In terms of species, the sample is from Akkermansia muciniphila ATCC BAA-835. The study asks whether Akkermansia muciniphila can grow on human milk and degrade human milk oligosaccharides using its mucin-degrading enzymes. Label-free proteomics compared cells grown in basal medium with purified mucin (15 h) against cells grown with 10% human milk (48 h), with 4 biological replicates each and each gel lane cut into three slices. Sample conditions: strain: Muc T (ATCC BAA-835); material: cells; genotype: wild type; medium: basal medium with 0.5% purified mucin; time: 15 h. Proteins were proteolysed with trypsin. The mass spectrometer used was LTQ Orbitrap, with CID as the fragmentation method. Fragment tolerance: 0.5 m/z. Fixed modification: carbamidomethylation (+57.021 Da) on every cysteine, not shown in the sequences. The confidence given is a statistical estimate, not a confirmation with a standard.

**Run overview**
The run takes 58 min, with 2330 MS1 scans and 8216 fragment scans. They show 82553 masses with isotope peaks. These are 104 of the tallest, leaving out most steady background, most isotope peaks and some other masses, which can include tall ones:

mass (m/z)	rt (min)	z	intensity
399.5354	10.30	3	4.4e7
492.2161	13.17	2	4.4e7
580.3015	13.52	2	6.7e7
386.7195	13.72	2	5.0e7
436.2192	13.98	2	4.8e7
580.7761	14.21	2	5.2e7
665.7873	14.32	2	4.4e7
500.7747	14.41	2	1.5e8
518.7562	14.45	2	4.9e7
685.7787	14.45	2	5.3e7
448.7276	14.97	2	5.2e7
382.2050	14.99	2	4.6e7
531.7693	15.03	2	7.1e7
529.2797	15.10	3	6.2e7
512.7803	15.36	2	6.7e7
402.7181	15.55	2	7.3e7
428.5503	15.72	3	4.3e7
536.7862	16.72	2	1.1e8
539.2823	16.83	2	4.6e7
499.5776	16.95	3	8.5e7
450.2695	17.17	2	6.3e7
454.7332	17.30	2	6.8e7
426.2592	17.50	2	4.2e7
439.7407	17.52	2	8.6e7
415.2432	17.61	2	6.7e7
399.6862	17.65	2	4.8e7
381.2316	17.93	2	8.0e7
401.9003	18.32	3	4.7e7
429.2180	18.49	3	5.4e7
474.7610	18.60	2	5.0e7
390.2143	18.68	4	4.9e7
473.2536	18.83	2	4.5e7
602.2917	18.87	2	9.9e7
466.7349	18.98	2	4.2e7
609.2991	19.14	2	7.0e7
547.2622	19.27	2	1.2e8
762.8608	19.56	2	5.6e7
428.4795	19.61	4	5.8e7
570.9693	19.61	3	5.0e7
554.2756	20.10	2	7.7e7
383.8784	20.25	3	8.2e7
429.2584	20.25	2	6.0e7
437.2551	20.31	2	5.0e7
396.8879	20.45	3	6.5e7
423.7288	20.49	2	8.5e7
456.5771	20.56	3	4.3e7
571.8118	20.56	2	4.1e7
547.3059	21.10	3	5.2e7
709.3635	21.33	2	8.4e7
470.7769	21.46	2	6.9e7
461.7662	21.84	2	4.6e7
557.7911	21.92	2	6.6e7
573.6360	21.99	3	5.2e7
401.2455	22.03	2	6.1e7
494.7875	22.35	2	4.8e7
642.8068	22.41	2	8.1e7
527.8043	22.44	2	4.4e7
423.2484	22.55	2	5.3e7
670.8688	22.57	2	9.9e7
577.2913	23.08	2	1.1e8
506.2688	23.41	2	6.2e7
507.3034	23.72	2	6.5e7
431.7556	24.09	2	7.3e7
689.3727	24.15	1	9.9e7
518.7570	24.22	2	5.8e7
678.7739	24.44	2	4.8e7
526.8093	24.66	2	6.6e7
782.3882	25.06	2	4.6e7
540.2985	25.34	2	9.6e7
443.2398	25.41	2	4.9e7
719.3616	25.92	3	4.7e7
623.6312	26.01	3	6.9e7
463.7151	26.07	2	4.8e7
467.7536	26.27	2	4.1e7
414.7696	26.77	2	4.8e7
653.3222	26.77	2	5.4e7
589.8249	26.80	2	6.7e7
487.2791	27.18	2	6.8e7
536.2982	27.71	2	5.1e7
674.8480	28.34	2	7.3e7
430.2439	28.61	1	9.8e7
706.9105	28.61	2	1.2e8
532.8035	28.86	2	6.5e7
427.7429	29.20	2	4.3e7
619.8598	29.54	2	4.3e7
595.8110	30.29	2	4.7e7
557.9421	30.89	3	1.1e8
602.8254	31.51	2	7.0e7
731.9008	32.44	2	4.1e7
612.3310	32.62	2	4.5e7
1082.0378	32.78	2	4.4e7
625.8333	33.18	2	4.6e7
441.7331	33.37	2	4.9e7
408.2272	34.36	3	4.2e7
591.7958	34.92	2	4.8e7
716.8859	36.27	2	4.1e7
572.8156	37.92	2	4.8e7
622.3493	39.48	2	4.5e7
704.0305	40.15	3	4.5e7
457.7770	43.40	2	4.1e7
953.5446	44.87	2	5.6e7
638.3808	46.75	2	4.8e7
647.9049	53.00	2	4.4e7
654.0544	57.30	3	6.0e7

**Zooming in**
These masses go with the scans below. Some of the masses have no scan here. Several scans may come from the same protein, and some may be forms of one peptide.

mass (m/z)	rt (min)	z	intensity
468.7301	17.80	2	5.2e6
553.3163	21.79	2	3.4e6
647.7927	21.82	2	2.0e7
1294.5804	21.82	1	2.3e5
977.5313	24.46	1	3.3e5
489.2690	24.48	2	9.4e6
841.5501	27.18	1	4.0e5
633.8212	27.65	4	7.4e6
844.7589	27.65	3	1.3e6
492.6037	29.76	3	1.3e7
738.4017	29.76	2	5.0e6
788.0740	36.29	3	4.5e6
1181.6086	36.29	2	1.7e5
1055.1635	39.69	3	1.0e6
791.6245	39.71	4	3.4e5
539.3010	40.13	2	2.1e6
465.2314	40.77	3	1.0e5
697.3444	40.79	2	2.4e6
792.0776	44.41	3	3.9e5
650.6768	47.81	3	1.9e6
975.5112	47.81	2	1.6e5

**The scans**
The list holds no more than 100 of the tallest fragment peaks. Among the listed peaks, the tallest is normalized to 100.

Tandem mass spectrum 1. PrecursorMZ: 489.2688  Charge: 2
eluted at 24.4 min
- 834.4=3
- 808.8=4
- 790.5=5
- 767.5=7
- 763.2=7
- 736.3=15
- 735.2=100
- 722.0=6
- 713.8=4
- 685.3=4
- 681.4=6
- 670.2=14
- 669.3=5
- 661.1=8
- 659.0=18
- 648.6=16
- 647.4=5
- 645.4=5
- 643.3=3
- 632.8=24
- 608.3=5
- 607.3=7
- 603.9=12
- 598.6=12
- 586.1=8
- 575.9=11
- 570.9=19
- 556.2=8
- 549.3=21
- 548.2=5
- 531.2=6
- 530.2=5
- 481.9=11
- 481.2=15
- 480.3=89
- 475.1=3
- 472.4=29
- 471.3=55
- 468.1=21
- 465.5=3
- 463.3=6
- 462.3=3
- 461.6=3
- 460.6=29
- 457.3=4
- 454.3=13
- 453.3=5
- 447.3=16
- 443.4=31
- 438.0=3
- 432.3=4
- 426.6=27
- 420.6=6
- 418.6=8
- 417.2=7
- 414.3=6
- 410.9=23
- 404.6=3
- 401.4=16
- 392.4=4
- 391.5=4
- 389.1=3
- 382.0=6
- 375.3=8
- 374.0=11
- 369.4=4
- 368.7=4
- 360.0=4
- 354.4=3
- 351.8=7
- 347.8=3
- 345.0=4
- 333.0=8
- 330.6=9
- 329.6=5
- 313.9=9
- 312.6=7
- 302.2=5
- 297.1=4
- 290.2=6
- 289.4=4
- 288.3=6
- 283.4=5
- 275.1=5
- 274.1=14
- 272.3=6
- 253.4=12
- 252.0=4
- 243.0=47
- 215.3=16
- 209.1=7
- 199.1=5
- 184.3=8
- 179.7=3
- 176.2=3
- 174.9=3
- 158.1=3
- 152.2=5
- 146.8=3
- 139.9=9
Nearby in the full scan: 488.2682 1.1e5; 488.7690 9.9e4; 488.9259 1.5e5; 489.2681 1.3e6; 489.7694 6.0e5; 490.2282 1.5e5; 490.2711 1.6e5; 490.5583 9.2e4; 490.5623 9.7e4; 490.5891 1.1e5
Ion assignments: 549.3 = y5, 735.2 = y7, 243.0 = b2, 531.2 = y5-H2O, 302.2 = a3, 480.3 = parent-H2O 2+, 736.3 = y7 M+1
Best candidate: LESVFTPGK
Confidence: 90%

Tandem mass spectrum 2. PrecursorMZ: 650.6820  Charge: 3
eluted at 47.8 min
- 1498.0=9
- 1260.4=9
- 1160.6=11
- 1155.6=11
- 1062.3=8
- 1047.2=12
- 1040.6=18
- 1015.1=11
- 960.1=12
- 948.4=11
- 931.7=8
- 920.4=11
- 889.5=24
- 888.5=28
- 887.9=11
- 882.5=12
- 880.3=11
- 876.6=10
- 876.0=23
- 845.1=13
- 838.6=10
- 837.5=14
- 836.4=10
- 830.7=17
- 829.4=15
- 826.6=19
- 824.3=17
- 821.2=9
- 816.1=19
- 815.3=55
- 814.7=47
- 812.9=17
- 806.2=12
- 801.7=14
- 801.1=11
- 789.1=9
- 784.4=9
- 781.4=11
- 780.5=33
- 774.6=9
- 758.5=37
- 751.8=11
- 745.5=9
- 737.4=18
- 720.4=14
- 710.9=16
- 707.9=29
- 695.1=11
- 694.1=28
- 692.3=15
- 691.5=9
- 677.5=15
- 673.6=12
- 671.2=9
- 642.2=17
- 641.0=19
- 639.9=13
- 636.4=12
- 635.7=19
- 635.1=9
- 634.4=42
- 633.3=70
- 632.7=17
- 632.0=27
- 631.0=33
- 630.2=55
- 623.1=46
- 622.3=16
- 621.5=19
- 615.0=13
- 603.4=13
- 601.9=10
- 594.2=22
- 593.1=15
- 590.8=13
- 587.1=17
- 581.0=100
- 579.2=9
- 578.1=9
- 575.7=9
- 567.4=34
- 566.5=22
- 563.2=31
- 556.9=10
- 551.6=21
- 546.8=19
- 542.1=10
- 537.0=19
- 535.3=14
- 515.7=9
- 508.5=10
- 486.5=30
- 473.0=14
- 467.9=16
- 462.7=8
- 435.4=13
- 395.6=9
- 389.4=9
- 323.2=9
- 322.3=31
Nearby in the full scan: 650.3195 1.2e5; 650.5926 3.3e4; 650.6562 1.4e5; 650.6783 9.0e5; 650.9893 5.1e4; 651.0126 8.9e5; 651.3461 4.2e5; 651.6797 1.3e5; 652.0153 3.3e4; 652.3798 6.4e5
Ion assignments: 322.3 = y2, 563.2 = y4, 691.5 = y5, 1160.6 = b10, 581.0 = b10 2+, 630.2 = b11 2+, 758.5 = b13 2+, 815.3 = b14 2+, 888.5 = b15 2+
Best candidate: LSLSREDMEVVQQIFR
Confidence: 90%

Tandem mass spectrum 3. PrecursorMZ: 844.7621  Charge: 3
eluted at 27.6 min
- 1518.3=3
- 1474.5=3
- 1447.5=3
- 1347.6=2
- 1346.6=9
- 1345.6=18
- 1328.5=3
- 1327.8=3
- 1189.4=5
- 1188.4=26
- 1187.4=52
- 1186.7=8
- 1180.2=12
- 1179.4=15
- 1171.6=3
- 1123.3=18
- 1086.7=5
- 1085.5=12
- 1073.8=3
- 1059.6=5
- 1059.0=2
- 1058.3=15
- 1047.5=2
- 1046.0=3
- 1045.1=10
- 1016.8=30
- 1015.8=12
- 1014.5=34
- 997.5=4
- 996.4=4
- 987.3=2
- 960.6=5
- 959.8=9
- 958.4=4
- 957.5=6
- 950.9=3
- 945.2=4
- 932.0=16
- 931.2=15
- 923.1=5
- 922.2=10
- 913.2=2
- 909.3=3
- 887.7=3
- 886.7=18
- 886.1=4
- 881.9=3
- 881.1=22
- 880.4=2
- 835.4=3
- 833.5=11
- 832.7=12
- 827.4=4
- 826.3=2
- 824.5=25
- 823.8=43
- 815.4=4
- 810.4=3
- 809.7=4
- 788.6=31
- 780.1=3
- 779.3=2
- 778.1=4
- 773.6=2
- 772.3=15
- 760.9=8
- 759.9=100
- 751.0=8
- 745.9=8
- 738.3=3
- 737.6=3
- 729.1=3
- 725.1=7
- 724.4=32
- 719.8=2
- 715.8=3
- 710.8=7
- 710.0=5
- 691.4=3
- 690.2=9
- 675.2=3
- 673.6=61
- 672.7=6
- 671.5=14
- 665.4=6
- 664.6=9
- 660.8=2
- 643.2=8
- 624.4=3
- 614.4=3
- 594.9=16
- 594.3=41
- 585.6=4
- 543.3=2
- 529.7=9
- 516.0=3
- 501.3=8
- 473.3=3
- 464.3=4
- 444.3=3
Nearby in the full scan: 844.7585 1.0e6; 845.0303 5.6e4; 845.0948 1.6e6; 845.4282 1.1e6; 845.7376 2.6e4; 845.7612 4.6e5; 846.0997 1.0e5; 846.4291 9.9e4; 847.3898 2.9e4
Ion assignments: 444.3 = y4, 501.3 = y5, 614.4 = y6, 772.3 = y8, 957.5 = y10, 1014.5 = y11, 1085.5 = y12, 543.3 = y12 2+, 1345.6 = y14, 673.6 = y14 2+, 1047.5 = y21 2+, 690.2 = b6, 945.2 = b9, 1058.3 = b10, 529.7 = b10 2+, 1187.4 = b11, 594.3 = b11 2+, 643.2 = b12 2+, 1447.5 = b13, 724.4 = b13 2+, 759.9 = b14 2+, 788.6 = b15 2+, 823.8 = b16 2+, 881.1 = b17 2+, 931.2 = b18 2+, 959.8 = b19 2+, 1016.8 = b20 2+, 1045.1 = b21 2+, 1123.3 = b23 2+, 1179.4 = b24 2+, 996.4 = y11-H2O, 922.2 = y19 2+ or b18-H2O 2+, 691.4 = b6 M+1, 958.4 = y10 M+1, 1086.7 = y12 M+1, 1188.4 = b11 M+1, 1346.6 = y14 M+1
Best candidate: AETHNHPSAIEPYAGANTGLGGVIR
Confidence: 99%

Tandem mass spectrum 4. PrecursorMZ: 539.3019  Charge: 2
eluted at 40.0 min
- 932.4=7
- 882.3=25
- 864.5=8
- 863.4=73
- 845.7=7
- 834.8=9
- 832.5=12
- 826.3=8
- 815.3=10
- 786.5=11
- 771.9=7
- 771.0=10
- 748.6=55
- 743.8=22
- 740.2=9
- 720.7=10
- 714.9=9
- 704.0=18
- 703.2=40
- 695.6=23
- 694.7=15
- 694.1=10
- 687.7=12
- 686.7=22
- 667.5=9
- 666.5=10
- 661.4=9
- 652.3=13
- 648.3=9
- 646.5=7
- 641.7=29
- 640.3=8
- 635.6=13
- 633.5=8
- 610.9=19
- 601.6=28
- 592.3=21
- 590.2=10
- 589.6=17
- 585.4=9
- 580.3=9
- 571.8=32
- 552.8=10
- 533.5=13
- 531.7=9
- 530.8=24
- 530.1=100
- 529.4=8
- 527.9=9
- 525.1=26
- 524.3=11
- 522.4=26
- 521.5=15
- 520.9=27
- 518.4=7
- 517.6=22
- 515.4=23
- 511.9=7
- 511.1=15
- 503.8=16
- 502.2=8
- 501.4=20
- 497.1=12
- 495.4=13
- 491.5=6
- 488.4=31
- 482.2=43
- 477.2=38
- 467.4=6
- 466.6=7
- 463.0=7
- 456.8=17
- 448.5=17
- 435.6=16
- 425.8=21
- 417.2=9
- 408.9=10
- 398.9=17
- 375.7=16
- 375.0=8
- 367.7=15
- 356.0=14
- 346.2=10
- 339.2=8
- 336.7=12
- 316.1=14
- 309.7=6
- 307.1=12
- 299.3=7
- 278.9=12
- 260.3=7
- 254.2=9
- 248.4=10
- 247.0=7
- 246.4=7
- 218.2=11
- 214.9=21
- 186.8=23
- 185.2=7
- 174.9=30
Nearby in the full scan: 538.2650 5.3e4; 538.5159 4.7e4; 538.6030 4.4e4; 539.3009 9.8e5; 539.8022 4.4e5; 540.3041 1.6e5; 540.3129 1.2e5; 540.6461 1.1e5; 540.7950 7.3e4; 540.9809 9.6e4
Ion assignments: 174.9 = y1, 375.0 = y3, 488.4 = y4, 748.6 = y6, 863.4 = y7, 214.9 = b2, 477.2 = b4, 590.2 = b5, 703.2 = b6, 832.5 = b7, 530.1 = parent-H2O 2+, 704.0 = b6 M+1, 864.5 = y7 M+1
Best candidate: TLDFILEAR
Confidence: 99%

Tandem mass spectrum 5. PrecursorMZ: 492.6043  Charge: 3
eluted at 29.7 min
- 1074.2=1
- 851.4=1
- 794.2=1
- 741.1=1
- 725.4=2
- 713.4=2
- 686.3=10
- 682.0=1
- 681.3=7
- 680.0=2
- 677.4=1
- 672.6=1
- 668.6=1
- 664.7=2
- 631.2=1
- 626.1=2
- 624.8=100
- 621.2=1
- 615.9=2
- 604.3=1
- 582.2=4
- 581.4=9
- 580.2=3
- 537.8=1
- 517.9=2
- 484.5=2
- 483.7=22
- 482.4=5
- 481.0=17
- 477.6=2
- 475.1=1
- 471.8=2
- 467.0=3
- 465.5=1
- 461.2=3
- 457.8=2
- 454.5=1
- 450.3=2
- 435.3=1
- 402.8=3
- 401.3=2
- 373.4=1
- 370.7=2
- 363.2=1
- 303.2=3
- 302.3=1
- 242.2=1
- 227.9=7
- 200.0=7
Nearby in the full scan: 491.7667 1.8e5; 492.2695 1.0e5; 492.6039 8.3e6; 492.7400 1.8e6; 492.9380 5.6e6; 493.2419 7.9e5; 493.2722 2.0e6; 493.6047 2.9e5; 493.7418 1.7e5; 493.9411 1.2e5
Ion assignments: 581.4 = y10 2+, 624.8 = y11 2+, 681.3 = y12 2+, 615.9 = y11-H2O 2+, 200.0 = a2
Best candidate: NLSSDELLELSKK
Confidence: 99%

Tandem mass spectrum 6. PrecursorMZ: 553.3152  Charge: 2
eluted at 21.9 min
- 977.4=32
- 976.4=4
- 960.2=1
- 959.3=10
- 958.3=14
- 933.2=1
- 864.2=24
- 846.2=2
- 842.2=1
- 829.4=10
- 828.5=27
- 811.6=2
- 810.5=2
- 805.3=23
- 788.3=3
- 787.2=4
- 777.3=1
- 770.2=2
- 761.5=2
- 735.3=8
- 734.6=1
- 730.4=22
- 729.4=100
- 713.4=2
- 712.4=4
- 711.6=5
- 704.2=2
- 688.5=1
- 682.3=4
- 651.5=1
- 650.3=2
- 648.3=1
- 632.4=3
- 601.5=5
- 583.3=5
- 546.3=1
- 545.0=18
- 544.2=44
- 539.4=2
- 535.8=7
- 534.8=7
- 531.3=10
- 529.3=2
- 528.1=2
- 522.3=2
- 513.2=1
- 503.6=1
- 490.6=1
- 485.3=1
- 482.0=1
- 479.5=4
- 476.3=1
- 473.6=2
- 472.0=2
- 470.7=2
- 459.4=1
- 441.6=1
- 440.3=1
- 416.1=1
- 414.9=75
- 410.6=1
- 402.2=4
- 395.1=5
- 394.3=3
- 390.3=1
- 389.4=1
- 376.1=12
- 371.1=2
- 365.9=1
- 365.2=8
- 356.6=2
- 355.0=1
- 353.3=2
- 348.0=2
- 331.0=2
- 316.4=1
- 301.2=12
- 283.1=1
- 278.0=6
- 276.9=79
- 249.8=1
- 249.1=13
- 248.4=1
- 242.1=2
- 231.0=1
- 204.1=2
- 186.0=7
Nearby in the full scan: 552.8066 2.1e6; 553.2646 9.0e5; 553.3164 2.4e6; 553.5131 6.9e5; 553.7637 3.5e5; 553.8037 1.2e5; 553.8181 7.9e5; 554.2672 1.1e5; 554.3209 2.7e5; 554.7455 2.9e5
Ion assignments: 204.1 = y2, 301.2 = y3, 402.2 = y4, 735.3 = y7, 864.2 = y8, 977.4 = y9, 242.1 = b2, 704.2 = b6, 805.3 = b7, 186.0 = y2-H2O, 529.3 = a5, 544.2 = parent-H2O 2+
Best candidate: KLESVFTPGK
Confidence: 99%

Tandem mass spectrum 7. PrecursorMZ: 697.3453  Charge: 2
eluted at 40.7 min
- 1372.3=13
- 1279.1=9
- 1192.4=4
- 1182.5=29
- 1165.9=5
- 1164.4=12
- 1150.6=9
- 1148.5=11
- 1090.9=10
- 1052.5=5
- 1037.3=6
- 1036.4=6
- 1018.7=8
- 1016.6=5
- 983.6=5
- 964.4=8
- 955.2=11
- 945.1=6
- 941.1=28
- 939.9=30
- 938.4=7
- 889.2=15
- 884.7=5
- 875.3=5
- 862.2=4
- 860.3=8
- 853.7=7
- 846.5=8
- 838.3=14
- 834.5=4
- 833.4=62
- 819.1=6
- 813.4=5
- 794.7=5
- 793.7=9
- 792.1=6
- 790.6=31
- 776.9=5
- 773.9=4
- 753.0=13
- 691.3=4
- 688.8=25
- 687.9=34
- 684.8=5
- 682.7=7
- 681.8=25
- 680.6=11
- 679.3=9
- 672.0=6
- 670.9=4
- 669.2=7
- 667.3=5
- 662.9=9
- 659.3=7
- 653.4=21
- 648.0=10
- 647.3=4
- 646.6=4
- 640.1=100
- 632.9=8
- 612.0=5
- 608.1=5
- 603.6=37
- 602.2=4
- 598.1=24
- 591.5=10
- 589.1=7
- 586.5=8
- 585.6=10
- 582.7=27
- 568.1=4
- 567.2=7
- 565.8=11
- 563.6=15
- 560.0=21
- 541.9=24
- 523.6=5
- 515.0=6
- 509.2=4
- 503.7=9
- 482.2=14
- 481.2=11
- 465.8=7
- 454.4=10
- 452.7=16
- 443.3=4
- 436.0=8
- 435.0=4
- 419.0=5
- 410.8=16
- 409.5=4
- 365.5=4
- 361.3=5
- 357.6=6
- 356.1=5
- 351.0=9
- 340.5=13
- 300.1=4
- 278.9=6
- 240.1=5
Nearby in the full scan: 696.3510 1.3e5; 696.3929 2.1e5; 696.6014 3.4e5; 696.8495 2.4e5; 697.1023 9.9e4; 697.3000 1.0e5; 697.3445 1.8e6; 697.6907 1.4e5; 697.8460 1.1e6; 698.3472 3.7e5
Ion assignments: 563.6 = y4, 790.6 = y6, 1018.7 = y8, 632.9 = y10 2+, 813.4 = b7-H2O, 687.9 = parent-H2O 2+
Best candidate: EDMEVVQQIFR
Confidence: 90%

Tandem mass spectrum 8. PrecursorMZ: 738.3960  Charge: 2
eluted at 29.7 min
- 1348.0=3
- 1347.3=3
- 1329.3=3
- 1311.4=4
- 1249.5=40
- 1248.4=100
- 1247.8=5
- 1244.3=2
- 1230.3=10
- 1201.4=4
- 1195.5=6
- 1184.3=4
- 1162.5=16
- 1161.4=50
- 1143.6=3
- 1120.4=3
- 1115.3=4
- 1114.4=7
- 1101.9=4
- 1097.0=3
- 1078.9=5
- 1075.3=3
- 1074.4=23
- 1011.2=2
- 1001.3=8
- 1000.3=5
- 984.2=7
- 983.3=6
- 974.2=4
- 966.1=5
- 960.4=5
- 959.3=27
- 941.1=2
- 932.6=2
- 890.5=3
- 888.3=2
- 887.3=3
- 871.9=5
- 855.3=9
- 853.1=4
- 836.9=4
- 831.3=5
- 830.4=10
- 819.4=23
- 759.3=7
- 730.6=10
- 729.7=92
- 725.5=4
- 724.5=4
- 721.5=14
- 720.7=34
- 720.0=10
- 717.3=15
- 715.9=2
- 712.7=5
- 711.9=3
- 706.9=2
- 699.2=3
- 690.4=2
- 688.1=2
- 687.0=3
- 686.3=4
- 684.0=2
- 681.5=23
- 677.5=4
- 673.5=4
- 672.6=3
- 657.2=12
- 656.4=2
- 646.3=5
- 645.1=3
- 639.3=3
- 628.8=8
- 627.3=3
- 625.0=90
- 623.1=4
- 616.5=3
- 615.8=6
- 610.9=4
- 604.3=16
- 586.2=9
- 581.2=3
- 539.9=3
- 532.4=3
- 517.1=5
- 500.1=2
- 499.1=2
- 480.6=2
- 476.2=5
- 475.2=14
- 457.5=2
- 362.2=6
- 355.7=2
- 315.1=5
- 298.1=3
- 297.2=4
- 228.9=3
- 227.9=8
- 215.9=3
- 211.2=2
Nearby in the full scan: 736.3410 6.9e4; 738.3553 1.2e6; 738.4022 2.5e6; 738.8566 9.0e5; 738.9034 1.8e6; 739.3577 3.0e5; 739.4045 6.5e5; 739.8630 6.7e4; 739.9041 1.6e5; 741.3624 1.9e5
Ion assignments: 362.2 = y3, 475.2 = y4, 604.3 = y5, 717.3 = y6, 830.4 = y7, 959.3 = y8, 1074.4 = y9, 1161.4 = y10, 1248.4 = y11, 625.0 = y11 2+, 681.5 = y12 2+, 227.9 = b2, 315.1 = b3, 517.1 = b5, 759.3 = b7, 1001.3 = b9, 1114.4 = b10, 1201.4 = b11, 586.2 = y5-H2O, 699.2 = y6-H2O, 1230.3 = y11-H2O, 499.1 = b5-H2O, 855.3 = b8-NH3, 983.3 = b9-H2O, 1311.4 = b12-H2O, 729.7 = parent-H2O 2+, 476.2 = y4 M+1, 831.3 = y7 M+1, 960.4 = y8 M+1, 1075.3 = y9 M+1, 1115.3 = b10 M+1, 1162.5 = y10 M+1, 1249.5 = y11 M+1
Best candidate: NLSSDELLELSKK
Confidence: 90%

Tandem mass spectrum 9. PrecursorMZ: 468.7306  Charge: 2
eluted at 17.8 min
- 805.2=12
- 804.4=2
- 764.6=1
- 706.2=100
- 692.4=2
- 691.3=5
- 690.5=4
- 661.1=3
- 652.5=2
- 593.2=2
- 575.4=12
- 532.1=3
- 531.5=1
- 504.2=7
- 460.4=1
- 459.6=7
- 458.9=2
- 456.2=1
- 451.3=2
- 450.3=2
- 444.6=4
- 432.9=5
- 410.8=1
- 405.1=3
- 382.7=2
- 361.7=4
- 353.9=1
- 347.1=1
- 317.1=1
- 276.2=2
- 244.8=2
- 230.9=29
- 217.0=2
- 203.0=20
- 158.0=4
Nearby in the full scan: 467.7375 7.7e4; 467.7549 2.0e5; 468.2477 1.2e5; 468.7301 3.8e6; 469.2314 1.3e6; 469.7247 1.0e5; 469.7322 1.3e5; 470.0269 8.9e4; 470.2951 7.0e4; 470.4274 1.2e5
Ion assignments: 405.1 = y3, 575.4 = y5, 706.2 = y6, 805.2 = y7, 230.9 = b2, 432.9 = b4, 532.1 = b5, 661.1 = b6, 203.0 = a2, 459.6 = parent-H2O 2+
Best candidate: MVMAVEEK
Confidence: 99%

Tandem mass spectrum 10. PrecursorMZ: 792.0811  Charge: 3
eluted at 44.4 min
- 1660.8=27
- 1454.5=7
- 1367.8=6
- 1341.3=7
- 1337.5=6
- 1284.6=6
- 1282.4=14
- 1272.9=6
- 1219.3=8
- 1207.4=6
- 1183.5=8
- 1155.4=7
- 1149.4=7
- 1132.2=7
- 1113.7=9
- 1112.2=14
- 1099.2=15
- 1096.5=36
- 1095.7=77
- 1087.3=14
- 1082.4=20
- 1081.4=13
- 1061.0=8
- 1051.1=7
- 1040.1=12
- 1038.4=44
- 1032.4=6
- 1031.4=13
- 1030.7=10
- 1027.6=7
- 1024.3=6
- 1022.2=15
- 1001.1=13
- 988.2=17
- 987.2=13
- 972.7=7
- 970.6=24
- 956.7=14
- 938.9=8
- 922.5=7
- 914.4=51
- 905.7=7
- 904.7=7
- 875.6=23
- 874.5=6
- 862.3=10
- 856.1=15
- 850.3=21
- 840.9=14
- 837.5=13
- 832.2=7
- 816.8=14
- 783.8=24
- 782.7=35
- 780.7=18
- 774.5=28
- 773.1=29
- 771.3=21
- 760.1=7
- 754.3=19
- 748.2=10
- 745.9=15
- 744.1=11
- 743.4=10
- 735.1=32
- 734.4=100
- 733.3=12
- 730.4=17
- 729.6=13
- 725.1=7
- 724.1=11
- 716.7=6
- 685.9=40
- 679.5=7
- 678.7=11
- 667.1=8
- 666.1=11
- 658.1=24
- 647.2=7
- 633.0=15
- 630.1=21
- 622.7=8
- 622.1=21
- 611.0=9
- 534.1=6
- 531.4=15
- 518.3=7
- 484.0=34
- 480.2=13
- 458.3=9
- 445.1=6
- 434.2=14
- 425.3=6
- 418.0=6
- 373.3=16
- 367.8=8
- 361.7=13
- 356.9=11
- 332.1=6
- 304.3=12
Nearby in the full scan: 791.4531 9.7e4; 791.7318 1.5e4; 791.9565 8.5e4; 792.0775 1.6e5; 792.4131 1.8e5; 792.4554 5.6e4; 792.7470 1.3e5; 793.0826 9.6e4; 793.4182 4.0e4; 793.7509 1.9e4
Ion assignments: 373.3 = y3, 531.4 = y5, 1155.4 = y11, 678.7 = y13 2+, 735.1 = y14 2+, 850.3 = y16 2+, 914.4 = y17 2+, 1038.4 = y19 2+, 1095.7 = y20 2+, 922.5 = b17 2+, 743.4 = y7-H2O, 658.1 = b12-H2O 2+, 856.1 = b16-H2O 2+
Best candidate: LADTFQTELTVLGHSDDTGILK
Confidence: 90%

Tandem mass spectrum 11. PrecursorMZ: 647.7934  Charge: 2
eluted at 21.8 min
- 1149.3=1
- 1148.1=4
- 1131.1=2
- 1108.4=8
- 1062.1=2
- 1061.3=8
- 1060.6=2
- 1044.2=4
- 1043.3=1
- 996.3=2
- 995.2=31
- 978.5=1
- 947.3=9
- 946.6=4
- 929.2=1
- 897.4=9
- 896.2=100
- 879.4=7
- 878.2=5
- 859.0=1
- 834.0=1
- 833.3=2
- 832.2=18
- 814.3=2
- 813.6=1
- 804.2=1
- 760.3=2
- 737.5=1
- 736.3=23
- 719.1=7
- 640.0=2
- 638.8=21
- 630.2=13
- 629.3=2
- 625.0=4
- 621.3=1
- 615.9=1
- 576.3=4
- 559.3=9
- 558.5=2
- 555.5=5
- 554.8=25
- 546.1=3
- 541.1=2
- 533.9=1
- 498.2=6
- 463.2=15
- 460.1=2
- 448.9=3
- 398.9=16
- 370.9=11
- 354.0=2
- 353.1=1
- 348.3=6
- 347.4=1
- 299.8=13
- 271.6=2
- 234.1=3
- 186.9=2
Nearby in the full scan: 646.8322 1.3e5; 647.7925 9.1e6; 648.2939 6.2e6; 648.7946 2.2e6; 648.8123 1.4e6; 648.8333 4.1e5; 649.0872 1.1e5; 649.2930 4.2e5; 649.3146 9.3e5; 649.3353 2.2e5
Ion assignments: 234.1 = y2, 348.3 = y3, 463.2 = y4, 576.3 = y5, 736.3 = y6, 896.2 = y7, 995.2 = y8, 498.2 = y8 2+, 1108.4 = y9, 554.8 = y9 2+, 186.9 = b2, 299.8 = b3, 398.9 = b4, 559.3 = b5, 832.2 = b7, 947.3 = b8, 1061.3 = b9, 878.2 = y7-H2O, 541.1 = b5-H2O, 814.3 = b7-H2O, 1044.2 = b9-NH3, 370.9 = a4, 638.8 = parent-H2O 2+, 833.3 = b7 M+1, 897.4 = y7 M+1, 996.3 = y8 M+1, 1062.1 = b9 M+1
Best candidate: GELVCCLDNSK
Confidence: 99%

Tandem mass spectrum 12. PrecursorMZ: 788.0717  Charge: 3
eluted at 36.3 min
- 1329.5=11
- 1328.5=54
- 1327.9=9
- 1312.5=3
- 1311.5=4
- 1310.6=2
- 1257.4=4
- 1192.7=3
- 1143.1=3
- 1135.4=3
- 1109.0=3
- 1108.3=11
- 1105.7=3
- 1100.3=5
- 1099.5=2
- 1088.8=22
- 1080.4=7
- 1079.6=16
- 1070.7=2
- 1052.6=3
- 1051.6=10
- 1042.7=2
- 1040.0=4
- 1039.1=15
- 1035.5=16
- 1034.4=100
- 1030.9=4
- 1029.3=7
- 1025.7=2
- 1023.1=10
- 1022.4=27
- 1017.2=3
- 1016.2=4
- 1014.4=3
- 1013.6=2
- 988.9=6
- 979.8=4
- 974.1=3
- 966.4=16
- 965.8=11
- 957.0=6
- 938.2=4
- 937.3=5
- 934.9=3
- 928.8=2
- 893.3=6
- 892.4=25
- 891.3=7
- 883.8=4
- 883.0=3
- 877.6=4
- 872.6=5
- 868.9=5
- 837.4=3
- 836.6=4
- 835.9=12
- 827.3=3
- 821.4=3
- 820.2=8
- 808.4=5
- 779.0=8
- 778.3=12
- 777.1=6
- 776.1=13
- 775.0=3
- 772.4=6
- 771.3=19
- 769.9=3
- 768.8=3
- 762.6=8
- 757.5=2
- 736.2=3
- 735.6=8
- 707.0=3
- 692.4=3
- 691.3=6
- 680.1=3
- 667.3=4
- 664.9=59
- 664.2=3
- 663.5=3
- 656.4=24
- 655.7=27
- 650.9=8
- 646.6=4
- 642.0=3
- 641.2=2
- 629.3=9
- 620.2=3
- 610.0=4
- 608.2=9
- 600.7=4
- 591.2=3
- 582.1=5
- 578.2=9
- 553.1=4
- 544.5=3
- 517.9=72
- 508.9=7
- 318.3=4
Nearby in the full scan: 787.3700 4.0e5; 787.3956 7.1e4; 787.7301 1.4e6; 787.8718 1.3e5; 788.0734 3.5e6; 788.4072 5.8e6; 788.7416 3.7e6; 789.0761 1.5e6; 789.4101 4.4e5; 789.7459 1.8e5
Ion assignments: 608.2 = y5, 808.4 = y7, 937.3 = y8, 1034.4 = y9, 517.9 = y9 2+, 667.3 = y13 2+, 1051.6 = y21 2+, 1257.4 = b13, 629.3 = b13 2+, 1328.5 = b14, 664.9 = b14 2+, 778.3 = b16 2+, 1108.3 = b22 2+, 655.7 = b14-H2O 2+, 938.2 = y8 M+1, 1035.5 = y9 M+1, 1329.5 = b14 M+1
Best candidate: IFSASISHSVNGGAPETVNSLFK
Confidence: 99%

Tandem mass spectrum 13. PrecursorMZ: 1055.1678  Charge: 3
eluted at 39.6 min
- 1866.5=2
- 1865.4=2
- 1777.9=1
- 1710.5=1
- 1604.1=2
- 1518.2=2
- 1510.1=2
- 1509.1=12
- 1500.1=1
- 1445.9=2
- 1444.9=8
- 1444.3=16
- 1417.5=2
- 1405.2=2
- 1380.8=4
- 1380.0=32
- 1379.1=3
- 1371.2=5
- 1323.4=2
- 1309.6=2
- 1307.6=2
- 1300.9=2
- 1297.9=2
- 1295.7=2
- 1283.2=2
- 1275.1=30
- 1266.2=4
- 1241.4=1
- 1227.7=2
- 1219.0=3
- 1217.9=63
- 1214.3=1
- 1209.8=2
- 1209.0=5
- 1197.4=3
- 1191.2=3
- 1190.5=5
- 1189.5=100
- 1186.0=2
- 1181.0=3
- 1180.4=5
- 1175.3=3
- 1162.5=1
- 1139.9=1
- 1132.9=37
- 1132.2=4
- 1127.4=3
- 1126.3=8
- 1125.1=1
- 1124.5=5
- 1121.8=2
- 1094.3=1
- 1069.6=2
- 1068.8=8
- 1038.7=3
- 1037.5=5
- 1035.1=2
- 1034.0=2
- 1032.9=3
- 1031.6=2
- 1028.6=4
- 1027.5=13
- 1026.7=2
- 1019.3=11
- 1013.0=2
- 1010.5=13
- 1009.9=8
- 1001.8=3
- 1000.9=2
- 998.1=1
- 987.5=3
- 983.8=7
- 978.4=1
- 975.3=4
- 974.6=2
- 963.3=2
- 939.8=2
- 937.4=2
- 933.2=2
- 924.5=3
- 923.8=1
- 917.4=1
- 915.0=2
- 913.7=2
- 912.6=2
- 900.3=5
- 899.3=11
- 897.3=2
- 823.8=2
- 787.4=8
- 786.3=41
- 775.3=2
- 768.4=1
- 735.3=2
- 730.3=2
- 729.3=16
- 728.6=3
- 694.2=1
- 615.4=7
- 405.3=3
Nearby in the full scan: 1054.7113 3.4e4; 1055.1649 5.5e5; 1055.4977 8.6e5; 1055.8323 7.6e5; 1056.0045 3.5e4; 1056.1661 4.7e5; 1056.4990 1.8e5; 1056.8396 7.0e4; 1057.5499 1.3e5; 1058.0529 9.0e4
Ion assignments: 405.3 = y3, 615.4 = y5, 729.3 = y6, 786.3 = y7, 899.3 = y8, 1027.5 = y9, 1126.3 = y10, 1197.4 = y11, 1121.8 = y20 2+, 983.8 = b19 2+, 1019.3 = b20 2+, 1068.8 = b21 2+, 1132.9 = b22 2+, 1189.5 = b23 2+, 1217.9 = b24 2+, 1275.1 = b25 2+, 1323.4 = b26 2+, 1380.0 = b27 2+, 1444.3 = b28 2+, 1509.1 = b29 2+, 1209.0 = b24-H2O 2+, 1266.2 = b25-H2O 2+, 1371.2 = b27-H2O 2+, 1010.5 = b20-H2O 2+ or y9-NH3, 730.3 = y6 M+1, 787.4 = y7 M+1, 900.3 = y8 M+1, 1028.6 = y9 M+1, 1127.4 = y10 M+1
Best candidate: GATFSSAALDEASHEEDFTAVQIGNPIEEK
Confidence: 99%

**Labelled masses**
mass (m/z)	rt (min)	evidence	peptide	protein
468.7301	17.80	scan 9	MVMAVEEK	purL
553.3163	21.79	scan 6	KLESVFTPGK	purL
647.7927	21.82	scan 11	GELVCCLDNSK	purL
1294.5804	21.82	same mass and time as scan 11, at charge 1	GELVCCLDNSK	purL
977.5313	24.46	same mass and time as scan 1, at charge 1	LESVFTPGK	purL
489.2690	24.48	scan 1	LESVFTPGK	purL
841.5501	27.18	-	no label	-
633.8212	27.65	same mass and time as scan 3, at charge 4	AETHNHPSAIEPYAGANTGLGGVIR	purL
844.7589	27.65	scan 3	AETHNHPSAIEPYAGANTGLGGVIR	purL
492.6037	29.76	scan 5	NLSSDELLELSKK	purL
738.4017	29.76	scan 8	NLSSDELLELSKK	purL
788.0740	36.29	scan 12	IFSASISHSVNGGAPETVNSLFK	purL
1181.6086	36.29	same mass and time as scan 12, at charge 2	IFSASISHSVNGGAPETVNSLFK	purL
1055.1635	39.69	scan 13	GATFSSAALDEASHEEDFTAVQIGNPIEEK	purL
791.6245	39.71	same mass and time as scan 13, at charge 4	GATFSSAALDEASHEEDFTAVQIGNPIEEK	purL
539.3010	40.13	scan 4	TLDFILEAR	purL
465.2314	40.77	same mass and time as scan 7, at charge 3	EDMEVVQQIFR	purL
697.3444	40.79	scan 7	EDMEVVQQIFR	purL
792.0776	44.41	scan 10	LADTFQTELTVLGHSDDTGILK	purL
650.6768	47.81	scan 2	LSLSREDMEVVQQIFR	purL
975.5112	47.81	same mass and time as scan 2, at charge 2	LSLSREDMEVVQQIFR	purL

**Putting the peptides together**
- Scans 1, 2, 3, 4, 5, 6, 7, 8, 9, 10, 11, 12 and 13: 12 peptides of Phosphoribosylformylglycinamidine synthase subunit PurL (purL, B2UP02). These scans cover residues 13-25, 28-43, 69-91, 132-156, 270-299, 301-309, 366-373, 381-402, 407-417 and 425-434 of its 800 residues.